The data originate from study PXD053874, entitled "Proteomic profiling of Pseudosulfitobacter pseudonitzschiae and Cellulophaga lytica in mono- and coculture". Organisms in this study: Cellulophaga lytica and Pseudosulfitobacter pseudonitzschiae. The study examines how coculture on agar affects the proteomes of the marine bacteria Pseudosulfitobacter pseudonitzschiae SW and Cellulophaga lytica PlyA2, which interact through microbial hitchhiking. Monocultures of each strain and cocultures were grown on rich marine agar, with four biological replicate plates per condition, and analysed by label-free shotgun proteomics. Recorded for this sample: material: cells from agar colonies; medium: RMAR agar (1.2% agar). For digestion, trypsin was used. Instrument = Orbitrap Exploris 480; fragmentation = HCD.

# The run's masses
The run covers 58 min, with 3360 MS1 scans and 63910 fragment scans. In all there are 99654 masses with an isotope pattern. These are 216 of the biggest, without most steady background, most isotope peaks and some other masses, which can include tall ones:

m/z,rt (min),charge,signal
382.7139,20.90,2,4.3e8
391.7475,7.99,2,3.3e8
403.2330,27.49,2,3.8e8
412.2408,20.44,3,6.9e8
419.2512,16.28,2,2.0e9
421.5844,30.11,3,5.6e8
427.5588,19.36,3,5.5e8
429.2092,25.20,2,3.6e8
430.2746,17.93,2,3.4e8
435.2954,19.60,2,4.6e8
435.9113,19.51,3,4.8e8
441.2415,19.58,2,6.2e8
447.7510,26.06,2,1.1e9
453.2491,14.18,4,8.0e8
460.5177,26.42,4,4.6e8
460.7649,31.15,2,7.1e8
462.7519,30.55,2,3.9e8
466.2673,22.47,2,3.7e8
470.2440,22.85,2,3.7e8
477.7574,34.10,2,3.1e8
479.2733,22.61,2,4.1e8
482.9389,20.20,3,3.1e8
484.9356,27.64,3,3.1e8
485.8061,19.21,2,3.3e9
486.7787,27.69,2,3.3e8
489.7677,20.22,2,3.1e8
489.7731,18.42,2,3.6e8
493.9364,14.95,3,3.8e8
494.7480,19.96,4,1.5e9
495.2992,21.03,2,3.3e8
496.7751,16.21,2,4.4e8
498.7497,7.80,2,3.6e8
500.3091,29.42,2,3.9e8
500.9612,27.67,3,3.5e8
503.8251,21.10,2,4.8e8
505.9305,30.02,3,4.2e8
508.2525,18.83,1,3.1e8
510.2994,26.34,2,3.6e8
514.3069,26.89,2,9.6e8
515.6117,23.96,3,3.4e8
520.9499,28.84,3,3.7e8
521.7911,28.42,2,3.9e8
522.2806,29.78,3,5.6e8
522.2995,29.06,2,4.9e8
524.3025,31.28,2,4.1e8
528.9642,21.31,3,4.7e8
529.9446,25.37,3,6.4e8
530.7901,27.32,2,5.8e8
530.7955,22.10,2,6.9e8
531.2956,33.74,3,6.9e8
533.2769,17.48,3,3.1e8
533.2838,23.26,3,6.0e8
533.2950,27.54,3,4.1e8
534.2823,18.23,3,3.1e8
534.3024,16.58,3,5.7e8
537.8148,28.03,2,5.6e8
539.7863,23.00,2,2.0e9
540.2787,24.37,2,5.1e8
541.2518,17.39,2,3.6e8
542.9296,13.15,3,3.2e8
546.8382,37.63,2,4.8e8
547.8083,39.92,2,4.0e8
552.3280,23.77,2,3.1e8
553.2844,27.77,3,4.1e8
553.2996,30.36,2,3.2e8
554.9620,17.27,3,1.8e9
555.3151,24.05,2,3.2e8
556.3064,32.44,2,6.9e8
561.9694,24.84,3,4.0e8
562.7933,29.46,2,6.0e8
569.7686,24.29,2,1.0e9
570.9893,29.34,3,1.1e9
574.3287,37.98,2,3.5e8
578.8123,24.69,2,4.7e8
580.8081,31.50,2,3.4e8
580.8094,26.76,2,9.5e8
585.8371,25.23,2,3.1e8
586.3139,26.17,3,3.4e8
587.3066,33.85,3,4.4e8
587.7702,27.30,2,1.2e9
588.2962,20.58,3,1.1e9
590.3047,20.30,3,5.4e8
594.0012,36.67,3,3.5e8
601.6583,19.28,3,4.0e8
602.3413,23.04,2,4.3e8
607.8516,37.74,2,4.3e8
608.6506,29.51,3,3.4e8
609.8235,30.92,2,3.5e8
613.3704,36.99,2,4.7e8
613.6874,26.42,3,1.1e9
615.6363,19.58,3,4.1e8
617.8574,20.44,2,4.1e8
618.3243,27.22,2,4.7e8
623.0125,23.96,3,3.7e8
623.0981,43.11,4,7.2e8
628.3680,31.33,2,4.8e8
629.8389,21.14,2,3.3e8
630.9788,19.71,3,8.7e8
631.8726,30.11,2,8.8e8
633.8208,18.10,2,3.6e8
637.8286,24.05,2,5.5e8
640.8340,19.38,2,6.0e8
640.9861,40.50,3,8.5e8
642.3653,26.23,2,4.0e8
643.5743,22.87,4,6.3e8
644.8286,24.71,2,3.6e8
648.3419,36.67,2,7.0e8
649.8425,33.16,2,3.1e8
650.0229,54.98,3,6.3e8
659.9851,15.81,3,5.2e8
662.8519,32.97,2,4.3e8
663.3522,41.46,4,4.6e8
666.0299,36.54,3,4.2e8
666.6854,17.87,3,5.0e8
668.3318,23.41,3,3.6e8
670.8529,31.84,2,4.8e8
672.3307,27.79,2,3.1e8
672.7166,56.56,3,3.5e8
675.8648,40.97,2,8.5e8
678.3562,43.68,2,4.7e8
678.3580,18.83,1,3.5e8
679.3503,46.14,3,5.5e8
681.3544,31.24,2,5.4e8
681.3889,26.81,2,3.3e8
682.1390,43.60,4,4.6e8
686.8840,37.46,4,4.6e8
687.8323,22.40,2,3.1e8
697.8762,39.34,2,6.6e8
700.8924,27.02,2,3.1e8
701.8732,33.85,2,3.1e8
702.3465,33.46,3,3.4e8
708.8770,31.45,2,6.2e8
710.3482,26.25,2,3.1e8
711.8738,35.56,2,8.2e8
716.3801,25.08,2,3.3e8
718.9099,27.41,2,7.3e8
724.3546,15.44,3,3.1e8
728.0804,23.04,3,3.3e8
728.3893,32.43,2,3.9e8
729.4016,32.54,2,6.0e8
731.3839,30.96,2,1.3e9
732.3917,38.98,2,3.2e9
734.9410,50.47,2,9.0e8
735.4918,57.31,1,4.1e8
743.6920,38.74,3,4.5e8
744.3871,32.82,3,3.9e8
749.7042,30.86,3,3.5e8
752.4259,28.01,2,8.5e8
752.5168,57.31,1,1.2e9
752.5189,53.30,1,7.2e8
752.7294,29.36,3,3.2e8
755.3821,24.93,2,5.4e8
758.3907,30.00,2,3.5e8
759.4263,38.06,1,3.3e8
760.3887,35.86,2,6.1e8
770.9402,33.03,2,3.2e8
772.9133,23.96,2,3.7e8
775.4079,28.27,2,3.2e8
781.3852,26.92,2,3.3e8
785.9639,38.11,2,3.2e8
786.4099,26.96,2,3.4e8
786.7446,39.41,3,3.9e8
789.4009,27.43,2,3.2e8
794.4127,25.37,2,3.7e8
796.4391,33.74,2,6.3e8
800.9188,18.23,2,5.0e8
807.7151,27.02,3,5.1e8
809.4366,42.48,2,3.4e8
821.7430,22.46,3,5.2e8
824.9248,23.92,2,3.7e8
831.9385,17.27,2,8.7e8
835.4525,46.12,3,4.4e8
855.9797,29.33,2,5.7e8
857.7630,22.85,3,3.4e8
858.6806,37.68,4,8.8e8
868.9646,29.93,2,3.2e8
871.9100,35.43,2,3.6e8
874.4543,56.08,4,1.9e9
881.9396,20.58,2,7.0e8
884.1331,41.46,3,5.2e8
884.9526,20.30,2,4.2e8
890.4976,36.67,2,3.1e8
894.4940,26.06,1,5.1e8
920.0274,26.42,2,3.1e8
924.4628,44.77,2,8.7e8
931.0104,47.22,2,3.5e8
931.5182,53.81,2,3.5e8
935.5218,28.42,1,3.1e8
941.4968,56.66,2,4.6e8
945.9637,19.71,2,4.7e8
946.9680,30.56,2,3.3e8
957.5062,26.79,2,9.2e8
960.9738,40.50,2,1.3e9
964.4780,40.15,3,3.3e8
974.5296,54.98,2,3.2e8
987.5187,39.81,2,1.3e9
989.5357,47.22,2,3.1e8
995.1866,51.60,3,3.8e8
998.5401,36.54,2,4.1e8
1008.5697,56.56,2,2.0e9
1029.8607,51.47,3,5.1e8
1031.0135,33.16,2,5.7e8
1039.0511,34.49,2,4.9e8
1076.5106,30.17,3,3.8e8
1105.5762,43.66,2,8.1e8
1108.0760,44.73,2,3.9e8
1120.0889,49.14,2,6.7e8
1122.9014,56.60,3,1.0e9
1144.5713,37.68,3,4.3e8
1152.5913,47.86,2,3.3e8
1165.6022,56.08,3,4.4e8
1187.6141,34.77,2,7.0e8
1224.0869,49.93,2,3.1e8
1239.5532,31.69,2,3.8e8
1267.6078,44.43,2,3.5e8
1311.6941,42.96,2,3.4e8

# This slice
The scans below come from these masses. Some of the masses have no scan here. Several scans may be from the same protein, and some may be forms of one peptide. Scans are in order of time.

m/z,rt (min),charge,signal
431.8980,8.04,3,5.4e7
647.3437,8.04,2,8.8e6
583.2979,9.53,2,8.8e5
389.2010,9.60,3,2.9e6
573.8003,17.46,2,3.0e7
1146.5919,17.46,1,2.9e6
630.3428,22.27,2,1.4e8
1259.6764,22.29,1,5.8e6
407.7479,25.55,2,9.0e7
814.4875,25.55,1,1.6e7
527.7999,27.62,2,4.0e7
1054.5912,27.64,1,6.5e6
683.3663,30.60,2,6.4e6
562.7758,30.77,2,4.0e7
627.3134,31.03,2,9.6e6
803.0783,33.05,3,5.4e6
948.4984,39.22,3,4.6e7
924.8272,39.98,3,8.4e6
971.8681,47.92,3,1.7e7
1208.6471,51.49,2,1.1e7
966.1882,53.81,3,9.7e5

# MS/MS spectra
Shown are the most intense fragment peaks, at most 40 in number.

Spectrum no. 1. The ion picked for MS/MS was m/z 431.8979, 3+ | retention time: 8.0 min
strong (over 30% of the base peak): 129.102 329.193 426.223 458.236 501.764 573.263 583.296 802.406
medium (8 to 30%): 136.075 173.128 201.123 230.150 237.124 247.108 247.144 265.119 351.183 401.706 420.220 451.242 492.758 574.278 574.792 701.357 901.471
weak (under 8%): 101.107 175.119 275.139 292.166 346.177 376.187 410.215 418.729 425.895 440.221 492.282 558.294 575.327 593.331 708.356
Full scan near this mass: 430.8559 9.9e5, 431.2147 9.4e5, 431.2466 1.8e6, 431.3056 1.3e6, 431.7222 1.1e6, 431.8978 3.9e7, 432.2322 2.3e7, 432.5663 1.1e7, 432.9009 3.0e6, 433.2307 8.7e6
Annotated peaks:
175.119 → y_1 +R
329.193 → y_3 +GP
458.236 → y_4 +E
573.263 → y_5 +D
701.357 → y_6 +K
351.183 → y_6²⁺
802.406 → y_7 +T
401.706 → y_7²⁺
901.471 → y_8 +V
451.242 → y_8²⁺
501.764 → y_9²⁺ +T
583.296 → y_10²⁺ +Y
292.166 → b_2 +KY
492.282 → b_4 +TV
593.331 → b_5 +T
418.729 → b_7²⁺ +KD
440.221 → y_4-H2O
492.758 → y_9-H2O²⁺
275.139 → b_2-NH3
376.187 → b_3-NH3
410.215 → b_7-NH3²⁺
101.107 → a_1
425.895 → precursor-H2O³⁺
426.223 → precursor-NH3³⁺
173.128 → int TV-CO
201.123 → int TV
230.150 → int TK
237.124 → int YT-CO
247.108 → int YT-H2O
265.119 → int YT
136.075 → Y immonium
Top hit: KYTVTKDEGPR [very high]

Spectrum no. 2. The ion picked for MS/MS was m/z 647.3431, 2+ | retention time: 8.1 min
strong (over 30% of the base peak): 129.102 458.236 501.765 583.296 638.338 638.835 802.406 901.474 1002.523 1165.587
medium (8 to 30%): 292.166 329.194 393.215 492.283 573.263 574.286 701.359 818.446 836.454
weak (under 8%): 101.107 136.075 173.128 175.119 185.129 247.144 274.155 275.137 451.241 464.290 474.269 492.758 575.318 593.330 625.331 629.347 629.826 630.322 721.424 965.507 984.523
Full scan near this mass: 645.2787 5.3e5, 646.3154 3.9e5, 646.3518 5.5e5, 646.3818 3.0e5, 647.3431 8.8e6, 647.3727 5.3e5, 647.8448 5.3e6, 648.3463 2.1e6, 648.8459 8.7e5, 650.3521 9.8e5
The same neutral mass as scan 1, at another charge and at about the same time. Shared peaks include that scan's y_4, y_5, y_6, y_7, y_8, y_8²⁺, y_9²⁺ and y_10²⁺.
Annotated peaks:
175.119 → y_1 +R
329.194 → y_3 +GP
458.236 → y_4 +E
573.263 → y_5 +D
701.359 → y_6 +K
802.406 → y_7 +T
901.474 → y_8 +V
451.241 → y_8²⁺
1002.523 → y_9 +T
501.765 → y_9²⁺
1165.587 → y_10 +Y
583.296 → y_10²⁺
292.166 → b_2 +KY
393.215 → b_3 +T
492.283 → b_4 +V
593.330 → b_5 +T
721.424 → b_6 +K
836.454 → b_7 +D
492.758 → y_9-H2O²⁺
574.286 → y_10-H2O²⁺
274.155 → b_2-H2O
275.137 → b_2-NH3
474.269 → b_4-H2O
575.318 → b_5-H2O
818.446 → b_7-H2O
101.107 → a_1
464.290 → a_4
638.338 → precursor-H2O²⁺
638.835 → precursor-NH3²⁺
136.075 → Y immonium
Top hit: KYTVTKDEGPR [very high]

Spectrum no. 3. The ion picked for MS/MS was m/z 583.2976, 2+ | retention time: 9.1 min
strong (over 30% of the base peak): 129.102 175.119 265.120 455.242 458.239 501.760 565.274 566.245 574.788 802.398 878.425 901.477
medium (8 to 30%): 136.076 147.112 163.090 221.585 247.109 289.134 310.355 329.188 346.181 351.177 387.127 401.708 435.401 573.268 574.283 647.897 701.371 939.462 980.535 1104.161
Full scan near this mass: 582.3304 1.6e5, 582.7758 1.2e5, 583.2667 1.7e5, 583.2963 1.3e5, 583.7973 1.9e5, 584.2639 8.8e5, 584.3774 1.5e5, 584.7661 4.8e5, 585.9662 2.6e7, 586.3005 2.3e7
Relative to scan 2, this peptide measures about 128.09 Da lighter. Shared peaks include scan 2's y_1, y_3, y_4, y_5, y_6, y_7, y_8 and y_9²⁺. Shifted by that mass: that scan's b_3 to 265.120 (b_2 here).
Annotated peaks:
175.119 → y_1 +R
329.188 → y_3 +GP
458.239 → y_4 +E
573.268 → y_5 +D
701.371 → y_6 +K
351.177 → y_6²⁺
802.398 → y_7 +T
401.708 → y_7²⁺
901.477 → y_8 +V
501.760 → y_9²⁺ +T
265.120 → b_2 +YT
247.109 → b_2-H2O
346.181 → b_3-H2O
574.283 → precursor-H2O²⁺
574.788 → precursor-NH3²⁺
136.076 → Y immonium
Top hit: YTVTKDEGPR [very high]

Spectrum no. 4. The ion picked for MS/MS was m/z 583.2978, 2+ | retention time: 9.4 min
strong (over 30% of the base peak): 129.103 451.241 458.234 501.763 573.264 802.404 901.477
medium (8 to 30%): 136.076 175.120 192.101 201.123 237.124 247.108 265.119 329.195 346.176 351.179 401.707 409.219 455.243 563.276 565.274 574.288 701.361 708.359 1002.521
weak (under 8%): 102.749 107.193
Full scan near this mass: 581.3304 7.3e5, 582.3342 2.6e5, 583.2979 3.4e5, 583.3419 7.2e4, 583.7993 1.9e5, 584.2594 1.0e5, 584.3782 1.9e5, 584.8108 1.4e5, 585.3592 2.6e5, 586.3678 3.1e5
Same precursor as scan 3 and at about the same time. Recurring here: scan 3's y_4, y_5, y_6, y_6²⁺, y_7, y_7²⁺, y_8 and y_9²⁺.
Annotated peaks:
175.120 → y_1 +R
329.195 → y_3 +GP
458.234 → y_4 +E
573.264 → y_5 +D
701.361 → y_6 +K
351.179 → y_6²⁺
802.404 → y_7 +T
401.707 → y_7²⁺
901.477 → y_8 +V
451.241 → y_8²⁺
1002.521 → y_9 +T
501.763 → y_9²⁺
265.119 → b_2 +YT
708.359 → b_6
247.108 → b_2-H2O
346.176 → b_3-H2O
237.124 → a_2
574.288 → precursor-H2O²⁺
201.123 → int TV
136.076 → Y immonium
Top hit: YTVTKDEGPR [very high]

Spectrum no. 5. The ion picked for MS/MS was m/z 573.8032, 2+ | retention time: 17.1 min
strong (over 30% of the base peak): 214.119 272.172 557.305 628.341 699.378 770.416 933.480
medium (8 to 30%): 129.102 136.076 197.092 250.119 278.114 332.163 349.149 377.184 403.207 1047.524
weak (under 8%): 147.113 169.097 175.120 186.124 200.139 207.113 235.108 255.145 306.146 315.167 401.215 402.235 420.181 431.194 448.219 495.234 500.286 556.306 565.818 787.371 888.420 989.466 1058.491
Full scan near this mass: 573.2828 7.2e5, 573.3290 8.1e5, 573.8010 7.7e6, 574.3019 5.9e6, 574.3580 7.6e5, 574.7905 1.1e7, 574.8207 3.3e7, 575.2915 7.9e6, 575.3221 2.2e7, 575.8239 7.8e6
Annotated peaks:
175.120 → y_1 +R
272.172 → y_2 +P
401.215 → y_3 +E
500.286 → y_4 +V
557.305 → y_5 +G
628.341 → y_6 +A
699.378 → y_7 +A
770.416 → y_8 +A
933.480 → y_9 +Y
1047.524 → y_10 +N
214.119 → b_2 +VN
377.184 → b_3 +Y
448.219 → b_4 +A
255.145 → y_2-NH3
197.092 → b_2-NH3
431.194 → b_4-NH3
186.124 → a_2
207.113 → int YA-CO
235.108 → int YA
250.119 → int NY-CO
278.114 → int NY
306.146 → int YAA
349.149 → int NYA
136.076 → Y immonium
Top hit: VNYAAAGVEPR [very high]

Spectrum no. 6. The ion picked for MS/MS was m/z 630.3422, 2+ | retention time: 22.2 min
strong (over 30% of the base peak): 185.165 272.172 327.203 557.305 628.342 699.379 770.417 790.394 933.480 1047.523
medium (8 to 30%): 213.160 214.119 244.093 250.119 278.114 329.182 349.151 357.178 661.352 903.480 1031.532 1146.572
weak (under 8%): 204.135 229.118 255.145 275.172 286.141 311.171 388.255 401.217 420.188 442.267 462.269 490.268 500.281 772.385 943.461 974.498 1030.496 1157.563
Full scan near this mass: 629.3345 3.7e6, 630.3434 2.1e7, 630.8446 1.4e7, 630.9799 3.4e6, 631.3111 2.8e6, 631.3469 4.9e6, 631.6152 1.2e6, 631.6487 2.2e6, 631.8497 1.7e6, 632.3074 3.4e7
Relative to scan 5, this peptide measures about 113.08 Da heavier. Recurring here: that scan's y_3, y_4, y_5, y_6, y_7, y_8, y_9 and y_10. Moved by the same mass: that scan's b_2 to 327.203 (b_3 here), b_3 to 490.268 (b_4 here).
Annotated peaks:
272.172 → y_2 +PR
401.217 → y_3 +E
500.281 → y_4 +V
557.305 → y_5 +G
628.342 → y_6 +A
699.379 → y_7 +A
770.417 → y_8 +A
933.480 → y_9 +Y
1047.523 → y_10 +N
213.160 → b_2 +LV
327.203 → b_3 +N
490.268 → b_4 +Y
255.145 → y_2-NH3
1030.496 → y_10-NH3
185.165 → a_2
462.269 → a_4
214.119 → int VN
229.118 → int VE
250.119 → int NY-CO
278.114 → int NY
286.141 → int GVE
349.151 → int NYA
357.178 → int AGVE
420.188 → int NYAA
Top hit: LVNYAAAGVEPR [very high]

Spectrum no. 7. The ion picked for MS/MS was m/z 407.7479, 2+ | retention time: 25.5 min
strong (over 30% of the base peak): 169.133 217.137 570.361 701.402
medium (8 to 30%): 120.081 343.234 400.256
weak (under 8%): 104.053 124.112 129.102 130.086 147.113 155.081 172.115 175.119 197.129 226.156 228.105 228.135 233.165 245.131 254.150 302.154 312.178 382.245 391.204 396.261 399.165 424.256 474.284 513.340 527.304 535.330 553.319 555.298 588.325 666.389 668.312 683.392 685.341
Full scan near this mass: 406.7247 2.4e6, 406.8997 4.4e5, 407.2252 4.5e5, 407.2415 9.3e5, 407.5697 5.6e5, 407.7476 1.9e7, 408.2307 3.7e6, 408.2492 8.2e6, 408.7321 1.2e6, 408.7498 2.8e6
Annotated peaks:
147.113 → y_1 +K
343.234 → y_3 +PV
400.256 → y_4 +G
513.340 → y_5 +I
570.361 → y_6 +G
701.402 → y_7 +M
245.131 → b_2 +IM
302.154 → b_3 +G
129.102 → y_1-H2O
130.086 → y_1-NH3
382.245 → y_4-H2O
217.137 → a_2
155.081 → int GP
169.133 → int PV-CO
197.129 → int PV
228.135 → int GIG
254.150 → int GPV
104.053 → M immonium
Top hit: IMGIGPVK [very high]

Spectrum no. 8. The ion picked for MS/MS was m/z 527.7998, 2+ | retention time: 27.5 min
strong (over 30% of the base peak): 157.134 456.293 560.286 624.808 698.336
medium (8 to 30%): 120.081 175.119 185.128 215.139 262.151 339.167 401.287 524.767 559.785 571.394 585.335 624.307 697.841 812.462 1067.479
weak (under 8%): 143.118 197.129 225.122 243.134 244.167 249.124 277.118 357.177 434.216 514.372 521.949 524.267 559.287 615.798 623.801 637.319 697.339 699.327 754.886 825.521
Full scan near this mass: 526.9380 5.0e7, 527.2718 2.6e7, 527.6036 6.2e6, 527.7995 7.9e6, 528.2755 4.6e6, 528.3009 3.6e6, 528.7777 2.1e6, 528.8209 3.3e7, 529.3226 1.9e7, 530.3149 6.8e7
Annotated peaks:
175.119 → y_1 +R
456.293 → y_4 +PIA
585.335 → y_5 +E
812.462 → y_7 +NL
243.134 → b_2 +EL
357.177 → b_3 +N
225.122 → b_2-H2O
339.167 → b_3-H2O
215.139 → a_2
Top hit: ELNLEPIAR [very high]

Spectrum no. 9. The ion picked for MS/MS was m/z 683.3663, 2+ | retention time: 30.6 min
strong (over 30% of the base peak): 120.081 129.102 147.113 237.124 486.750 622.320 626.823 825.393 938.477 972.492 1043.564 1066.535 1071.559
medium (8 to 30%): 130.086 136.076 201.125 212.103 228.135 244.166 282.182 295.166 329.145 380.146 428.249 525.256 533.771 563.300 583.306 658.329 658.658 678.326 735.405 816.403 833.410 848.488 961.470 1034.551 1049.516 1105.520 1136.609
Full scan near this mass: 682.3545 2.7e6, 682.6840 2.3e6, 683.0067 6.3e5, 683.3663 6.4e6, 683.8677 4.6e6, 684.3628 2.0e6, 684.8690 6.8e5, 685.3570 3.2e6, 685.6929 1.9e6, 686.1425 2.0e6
Annotated peaks:
147.113 → y_1 +K
563.300 → y_4 +EMR
678.326 → y_5 +D
825.393 → y_6 +F
938.477 → y_7 +L
1066.535 → y_8 +Q
533.771 → y_8²⁺
583.306 → y_9²⁺ +V
626.823 → y_10²⁺ +S
201.125 → b_2 +LS
428.249 → b_4 +VQ
129.102 → y_1-H2O
130.086 → y_1-NH3
1049.516 → y_8-NH3
525.256 → y_8-NH3²⁺
282.182 → b_3-H2O
228.135 → int VQ
120.081 → F immonium
Top hit: LSVQLFDEMRK [very high]
Looks chimeric with: ASATGELIFDNVK (2+), giving y_5 622.320, y_6 735.405, y_7 848.488, y_9 1034.551

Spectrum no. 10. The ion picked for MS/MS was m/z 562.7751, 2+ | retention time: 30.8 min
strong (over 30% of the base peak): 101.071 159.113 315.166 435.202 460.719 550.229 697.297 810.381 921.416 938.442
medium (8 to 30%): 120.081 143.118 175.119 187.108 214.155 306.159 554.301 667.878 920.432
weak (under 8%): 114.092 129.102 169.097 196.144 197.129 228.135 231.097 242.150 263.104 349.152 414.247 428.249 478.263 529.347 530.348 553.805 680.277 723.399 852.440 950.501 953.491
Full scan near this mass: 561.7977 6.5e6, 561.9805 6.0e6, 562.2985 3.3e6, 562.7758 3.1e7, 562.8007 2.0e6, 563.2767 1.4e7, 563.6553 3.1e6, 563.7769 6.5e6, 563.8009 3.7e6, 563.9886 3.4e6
Annotated peaks:
175.119 → y_1 +R
306.159 → y_2 +M
435.202 → y_3 +E
550.229 → y_4 +D
697.297 → y_5 +F
349.152 → y_5²⁺
810.381 → y_6 +L
938.442 → y_7 +Q
187.108 → b_2 +SV
315.166 → b_3 +Q
428.249 → b_4 +L
680.277 → y_5-NH3
920.432 → y_7-H2O
921.416 → y_7-NH3
460.719 → y_7-H2O²⁺
169.097 → b_2-H2O
159.113 → a_2
214.155 → int QL-CO
228.135 → int VQ
242.150 → int QL
263.104 → int FD
101.071 → Q immonium
120.081 → F immonium
Top hit: SVQLFDEMR [very high]

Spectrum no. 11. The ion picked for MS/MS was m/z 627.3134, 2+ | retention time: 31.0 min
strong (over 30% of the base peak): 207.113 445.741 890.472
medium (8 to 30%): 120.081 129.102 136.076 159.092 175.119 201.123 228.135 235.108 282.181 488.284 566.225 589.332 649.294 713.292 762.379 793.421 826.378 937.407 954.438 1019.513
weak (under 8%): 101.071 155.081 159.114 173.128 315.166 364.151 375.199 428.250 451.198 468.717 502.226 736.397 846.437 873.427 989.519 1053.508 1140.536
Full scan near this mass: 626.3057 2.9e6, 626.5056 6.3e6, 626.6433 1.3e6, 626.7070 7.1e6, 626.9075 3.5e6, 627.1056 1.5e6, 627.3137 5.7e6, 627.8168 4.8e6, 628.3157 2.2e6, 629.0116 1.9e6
Relative to scan 9, this peptide measures about 112.11 Da lighter. The peaks in common include scan 9's b_2 and b_4. Shifted by that mass: that scan's y_4 to 451.198 (y_3 here), y_5 to 566.225 (y_4 here), y_6 to 713.292 (y_5 here), y_7 to 826.378 (y_6 here), y_8 to 954.438 (y_7 here).
Annotated peaks:
175.119 → y_1 +R
451.198 → y_3 +EM(ox)
566.225 → y_4 +D
713.292 → y_5 +F
826.378 → y_6 +L
954.438 → y_7 +Q
1053.508 → y_8 +V
1140.536 → y_9 +S
201.123 → b_2 +LS
428.250 → b_4 +VQ
502.226 → y_4-CH4SO
649.294 → y_5-CH4SO
762.379 → y_6-CH4SO
937.407 → y_7-NH3
468.717 → y_7-H2O²⁺
282.181 → b_3-H2O
173.128 → a_2
315.166 → int SVQ
101.071 → Q immonium
120.081 → F immonium
Top hit: LSVQLFDEM(ox)R [very high]
Looks chimeric with: SFEPGFTLAER (2+), giving b_2 235.108, b_3 364.151, y_3 375.199, y_4 488.284, y_5 589.332, y_6 736.397, y_7 793.421, y_8 890.472, y_9 1019.513

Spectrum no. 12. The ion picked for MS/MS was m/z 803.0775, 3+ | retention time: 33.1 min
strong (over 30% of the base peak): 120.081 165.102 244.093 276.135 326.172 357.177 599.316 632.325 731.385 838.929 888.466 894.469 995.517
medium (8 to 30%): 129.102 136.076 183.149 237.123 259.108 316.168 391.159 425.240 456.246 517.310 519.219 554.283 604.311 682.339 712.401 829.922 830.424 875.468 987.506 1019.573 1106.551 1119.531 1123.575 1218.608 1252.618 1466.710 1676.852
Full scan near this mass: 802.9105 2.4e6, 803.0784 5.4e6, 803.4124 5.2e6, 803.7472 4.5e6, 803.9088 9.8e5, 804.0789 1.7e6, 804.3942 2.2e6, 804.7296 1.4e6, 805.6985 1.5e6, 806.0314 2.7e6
Annotated peaks:
517.310 → y_5
894.469 → y_8 +YVD
995.517 → y_9 +T
1123.575 → y_10 +Q
1252.618 → y_11 +E
1466.710 → y_13 +DV
1676.852 → y_15 +PI
838.929 → y_15²⁺
888.466 → y_16²⁺ +V
276.135 → b_2 +FQ
391.159 → b_3 +D
519.219 → b_4 +Q
129.102 → y_1-H2O
1106.551 → y_10-NH3
829.922 → y_15-H2O²⁺
830.424 → y_15-NH3²⁺
259.108 → b_2-NH3
244.093 → int QD
326.172 → int PID
357.177 → int DQI
425.240 → int VPID
456.246 → int DQIV
554.283 → int PIDVE
682.339 → int PIDVEQ
120.081 → F immonium
136.076 → Y immonium
Top hit: FQDQIVPIDVEQTYVDANGKK [very high]

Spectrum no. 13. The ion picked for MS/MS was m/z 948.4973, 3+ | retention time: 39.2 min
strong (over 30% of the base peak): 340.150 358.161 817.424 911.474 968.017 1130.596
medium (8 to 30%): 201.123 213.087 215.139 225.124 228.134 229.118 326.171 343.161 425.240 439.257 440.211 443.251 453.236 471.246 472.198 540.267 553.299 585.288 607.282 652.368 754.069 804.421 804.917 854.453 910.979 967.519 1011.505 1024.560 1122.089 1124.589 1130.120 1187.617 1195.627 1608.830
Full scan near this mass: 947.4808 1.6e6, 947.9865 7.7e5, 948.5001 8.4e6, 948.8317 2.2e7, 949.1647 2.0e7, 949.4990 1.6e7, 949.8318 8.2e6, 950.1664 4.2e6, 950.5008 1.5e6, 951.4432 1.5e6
Annotated peaks:
607.282 → y_6
817.424 → y_8 +PL
1011.505 → y_10 +GH
1124.589 → y_11 +L
1195.627 → y_12 +A
804.421 → y_17²⁺
910.979 → y_19²⁺ +NV
967.519 → y_20²⁺ +I
358.161 → b_3 +ELD
471.246 → b_4 +L
585.288 → b_5 +N
201.123 → y_2-NH3
225.124 → b_2-H2O
340.150 → b_3-H2O
453.236 → b_4-H2O
215.139 → a_2
443.251 → a_4
213.087 → int PD
228.134 → int LN
229.118 → int LD
326.171 → int PDI
343.161 → int DLN
439.257 → int PDII
553.299 → int PDIIN
652.368 → int PDIINV
Top hit: ELDLNPDIINVNGGAIALGHPLGC[+71.0371]TGAK [high]

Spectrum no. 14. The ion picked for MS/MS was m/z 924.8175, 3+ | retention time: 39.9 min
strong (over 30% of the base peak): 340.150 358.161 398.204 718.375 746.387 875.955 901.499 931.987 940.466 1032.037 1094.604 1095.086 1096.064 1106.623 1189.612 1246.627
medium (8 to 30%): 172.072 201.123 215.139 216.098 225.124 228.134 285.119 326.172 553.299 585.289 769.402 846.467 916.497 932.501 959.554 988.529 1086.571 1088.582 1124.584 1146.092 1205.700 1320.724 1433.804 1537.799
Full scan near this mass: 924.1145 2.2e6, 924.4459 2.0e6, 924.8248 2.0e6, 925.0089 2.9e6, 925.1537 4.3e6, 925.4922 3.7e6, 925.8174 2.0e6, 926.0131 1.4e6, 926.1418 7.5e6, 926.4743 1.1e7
Relative to scan 13, the neutral mass is about 71.04 Da lighter. The peaks in common include scan 13's b_3 and b_5. Moved by the same mass, divided by the ion's charge: that scan's y_8 to 746.387, y_10 to 940.466, y_12 to 1124.584, y_20²⁺ to 931.987.
Annotated peaks:
746.387 → y_8
940.466 → y_10 +GH
1124.584 → y_12 +AL
931.987 → y_20²⁺
988.529 → y_21²⁺ +I
358.161 → b_3 +ELD
585.289 → b_5 +LN
201.123 → y_2-NH3
225.124 → b_2-H2O
340.150 → b_3-H2O
215.139 → a_2
326.172 → int PDI
553.299 → int PDIIN
Top hit: ELDLNPDIINVNGGAIALGHPLGCTGAK [high]

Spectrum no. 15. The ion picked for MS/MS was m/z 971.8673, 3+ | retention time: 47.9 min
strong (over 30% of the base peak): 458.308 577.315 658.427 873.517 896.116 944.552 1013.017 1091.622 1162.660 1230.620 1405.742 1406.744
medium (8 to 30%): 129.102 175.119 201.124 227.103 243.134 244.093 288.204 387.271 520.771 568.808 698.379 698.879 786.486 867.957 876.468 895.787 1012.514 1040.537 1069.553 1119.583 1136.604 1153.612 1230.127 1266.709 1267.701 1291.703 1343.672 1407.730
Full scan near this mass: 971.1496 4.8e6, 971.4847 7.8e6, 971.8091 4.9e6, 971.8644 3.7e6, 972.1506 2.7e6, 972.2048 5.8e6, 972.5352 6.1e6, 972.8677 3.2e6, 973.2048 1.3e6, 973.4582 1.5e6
Annotated peaks:
175.119 → y_1 +R
288.204 → y_2 +I
387.271 → y_3 +V
458.308 → y_4 +A
658.427 → y_6 +SL
786.486 → y_7 +Q
873.517 → y_8 +S
944.552 → y_9 +A
1091.622 → y_10 +F
1162.660 → y_11 +A
1291.703 → y_12 +E
1405.742 → y_13 +N
1040.537 → b_10
520.771 → b_10²⁺
1153.612 → b_11 +L
577.315 → b_11²⁺
1266.709 → b_12 +I
698.379 → b_13²⁺ +E
876.468 → b_16²⁺ +LNE
1136.604 → b_11-NH3
568.808 → b_11-NH3²⁺
867.957 → b_16-NH3²⁺
1012.514 → b_19-NH3²⁺
1119.583 → b_21-H2O²⁺
201.124 → int SL
243.134 → int IE
244.093 → int NE
698.879 → b_13²⁺+i
1013.017 → b_19-NH3²⁺+i
1267.701 → b_12+i
1406.744 → y_13+i
Top hit: QAGLKQEDLGLIELNEAFASQSLAVIR [very high]

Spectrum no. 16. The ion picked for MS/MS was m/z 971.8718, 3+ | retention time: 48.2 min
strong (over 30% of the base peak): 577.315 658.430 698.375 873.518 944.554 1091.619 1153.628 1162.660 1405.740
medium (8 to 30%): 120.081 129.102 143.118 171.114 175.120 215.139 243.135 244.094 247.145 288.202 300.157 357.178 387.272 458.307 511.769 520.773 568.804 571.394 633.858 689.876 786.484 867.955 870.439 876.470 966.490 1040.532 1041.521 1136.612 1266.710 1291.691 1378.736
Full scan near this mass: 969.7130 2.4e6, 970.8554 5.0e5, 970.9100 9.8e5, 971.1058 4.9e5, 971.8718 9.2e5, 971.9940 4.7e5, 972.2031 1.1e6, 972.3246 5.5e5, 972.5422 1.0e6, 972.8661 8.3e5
Same precursor as scan 15 and at about the same time. Shared peaks include scan 15's y_6, y_7, y_8, y_9, y_10, y_11, y_12 and y_13.
Annotated peaks:
175.120 → y_1 +R
288.202 → y_2 +I
387.272 → y_3 +V
458.307 → y_4 +A
571.394 → y_5 +L
658.430 → y_6 +S
786.484 → y_7 +Q
873.518 → y_8 +S
944.554 → y_9 +A
1091.619 → y_10 +F
1162.660 → y_11 +A
1291.691 → y_12 +E
1405.740 → y_13 +N
870.439 → b_8
1040.532 → b_10 +LG
520.773 → b_10²⁺
1153.628 → b_11 +L
577.315 → b_11²⁺
1266.710 → b_12 +I
633.858 → b_12²⁺
698.375 → b_13²⁺ +E
876.470 → b_16²⁺ +LNE
966.490 → b_9-NH3
511.769 → b_10-H2O²⁺
1136.612 → b_11-NH3
568.804 → b_11-NH3²⁺
1378.736 → b_13-NH3
689.876 → b_13-NH3²⁺
867.955 → b_16-NH3²⁺
143.118 → int GL-CO
171.114 → int GL
215.139 → int IE-CO
243.135 → int IE
244.094 → int NE
357.178 → int ELN
120.081 → F immonium
Top hit: QAGLKQEDLGLIELNEAFASQSLAVIR [high]

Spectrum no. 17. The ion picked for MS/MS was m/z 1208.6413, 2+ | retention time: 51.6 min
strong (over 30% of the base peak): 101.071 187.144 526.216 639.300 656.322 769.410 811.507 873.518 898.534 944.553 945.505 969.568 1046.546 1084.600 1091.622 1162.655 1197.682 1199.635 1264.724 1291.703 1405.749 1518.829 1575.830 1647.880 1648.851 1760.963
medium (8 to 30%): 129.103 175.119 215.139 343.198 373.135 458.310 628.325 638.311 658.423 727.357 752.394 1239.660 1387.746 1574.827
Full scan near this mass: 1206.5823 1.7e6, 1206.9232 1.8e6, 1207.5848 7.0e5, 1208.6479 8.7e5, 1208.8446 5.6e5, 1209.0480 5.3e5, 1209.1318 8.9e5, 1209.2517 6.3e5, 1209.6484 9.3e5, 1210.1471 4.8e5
Relative to scan 15, this peptide measures about 497.31 Da lighter. The peaks in common include that scan's y_4, y_6, y_8, y_9, y_10, y_11, y_12 and y_13. Moved by the same mass: scan 15's b_12 to 769.410 (b_7 here).
Annotated peaks:
175.119 → y_1 +R
458.310 → y_4 +AVI
658.423 → y_6 +SL
873.518 → y_8 +SQ
944.553 → y_9 +A
1091.622 → y_10 +F
1162.655 → y_11 +A
1291.703 → y_12 +E
1405.749 → y_13 +N
1518.829 → y_14 +L
1647.880 → y_15 +E
1760.963 → y_16 +I
373.135 → b_3 +QED
656.322 → b_6 +LGL
769.410 → b_7 +I
1387.746 → y_13-H2O
526.216 → b_5-NH3
638.311 → b_6-H2O
639.300 → b_6-NH3
101.071 → a_1
1199.635 → precursor-H2O²⁺
Top hit: QEDLGLIELNEAFASQSLAVIR [very high]

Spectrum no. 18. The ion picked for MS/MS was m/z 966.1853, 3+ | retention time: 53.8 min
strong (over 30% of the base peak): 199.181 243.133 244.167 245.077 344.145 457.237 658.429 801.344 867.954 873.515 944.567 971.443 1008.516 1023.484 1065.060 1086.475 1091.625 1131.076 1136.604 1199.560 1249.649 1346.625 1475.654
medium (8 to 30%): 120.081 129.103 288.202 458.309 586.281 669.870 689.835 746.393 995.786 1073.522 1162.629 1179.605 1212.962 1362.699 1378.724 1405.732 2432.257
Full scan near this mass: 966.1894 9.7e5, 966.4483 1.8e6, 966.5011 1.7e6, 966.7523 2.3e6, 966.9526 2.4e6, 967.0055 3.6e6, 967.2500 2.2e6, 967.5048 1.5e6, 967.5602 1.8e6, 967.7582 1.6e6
Relative to scan 15, the neutral mass is about 17.05 Da lighter. The peaks in common include that scan's y_2, y_4, y_6, y_8, y_9, y_10 and y_13. Shifted by that mass, divided by the ion's charge: that scan's b_16²⁺ to 867.954.
Annotated peaks:
288.202 → y_2 +IR
458.309 → y_4 +AV
658.429 → y_6 +SL
873.515 → y_8 +SQ
944.567 → y_9 +A
1091.625 → y_10 +F
1405.732 → y_13 +NEA
1136.604 → b_11
1378.724 → b_13 +IE
746.393 → b_14²⁺ +L
867.954 → b_16²⁺ +NE
120.081 → F immonium
Top hit: (pyro)-QAGLKQEDLGLIELNEAFASQSLAVIR [high]
Looks chimeric with: EDVLEFIDGINDDFYK (2+), giving b_2 245.077, b_3 344.145, y_6 801.344, y_8 971.443, y_9 1086.475, y_10 1199.560, y_11 1346.625, b_13 1475.654

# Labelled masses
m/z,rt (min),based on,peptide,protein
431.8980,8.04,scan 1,KYTVTKDEGPR,Acetyl-CoA acetyltransferase (F0RIL7)
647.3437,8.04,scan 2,KYTVTKDEGPR,Acetyl-CoA acetyltransferase (F0RIL7)
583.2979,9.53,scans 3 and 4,YTVTKDEGPR,Acetyl-CoA acetyltransferase (F0RIL7)
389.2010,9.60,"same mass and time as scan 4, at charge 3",YTVTKDEGPR,Acetyl-CoA acetyltransferase (F0RIL7)
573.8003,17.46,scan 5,VNYAAAGVEPR,Acetyl-CoA acetyltransferase (F0RIL7)
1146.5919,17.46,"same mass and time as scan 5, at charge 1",VNYAAAGVEPR,Acetyl-CoA acetyltransferase (F0RIL7)
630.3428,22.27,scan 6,LVNYAAAGVEPR,Acetyl-CoA acetyltransferase (F0RIL7)
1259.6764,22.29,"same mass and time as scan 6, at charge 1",LVNYAAAGVEPR,Acetyl-CoA acetyltransferase (F0RIL7)
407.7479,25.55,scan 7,IMGIGPVK,Acetyl-CoA acetyltransferase (F0RIL7)
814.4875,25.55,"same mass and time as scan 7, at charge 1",IMGIGPVK,Acetyl-CoA acetyltransferase (F0RIL7)
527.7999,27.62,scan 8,ELNLEPIAR,Acetyl-CoA acetyltransferase (F0RIL7)
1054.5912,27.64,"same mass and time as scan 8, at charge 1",ELNLEPIAR,Acetyl-CoA acetyltransferase (F0RIL7)
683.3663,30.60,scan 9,LSVQLFDEMRK,Acetyl-CoA acetyltransferase (F0RIL7)
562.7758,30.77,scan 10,SVQLFDEMR,Acetyl-CoA acetyltransferase (F0RIL7)
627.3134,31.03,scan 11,LSVQLFDEM(ox)R,Acetyl-CoA acetyltransferase (F0RIL7)
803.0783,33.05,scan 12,FQDQIVPIDVEQTYVDANGKK,Acetyl-CoA acetyltransferase (F0RIL7)
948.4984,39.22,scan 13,ELDLNPDIINVNGGAIALGHPLGC[+71.0371]TGAK,Acetyl-CoA acetyltransferase (F0RIL7)
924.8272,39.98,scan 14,ELDLNPDIINVNGGAIALGHPLGCTGAK,Acetyl-CoA acetyltransferase (F0RIL7)
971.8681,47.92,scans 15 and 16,QAGLKQEDLGLIELNEAFASQSLAVIR,Acetyl-CoA acetyltransferase (F0RIL7)
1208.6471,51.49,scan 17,QEDLGLIELNEAFASQSLAVIR,Acetyl-CoA acetyltransferase (F0RIL7)
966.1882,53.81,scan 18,(pyro)-QAGLKQEDLGLIELNEAFASQSLAVIR,Acetyl-CoA acetyltransferase (F0RIL7)

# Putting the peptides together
- Scans 1, 2, 3, 4, 5, 6, 7, 8, 9, 10, 11, 12, 13, 14, 15, 16, 17 and 18: 13 peptides of Acetyl-CoA acetyltransferase (Celly_2544, F0RIL7). These scans cover residues 187-207, 211-221, 267-295 and 303-368 of its 396 residues.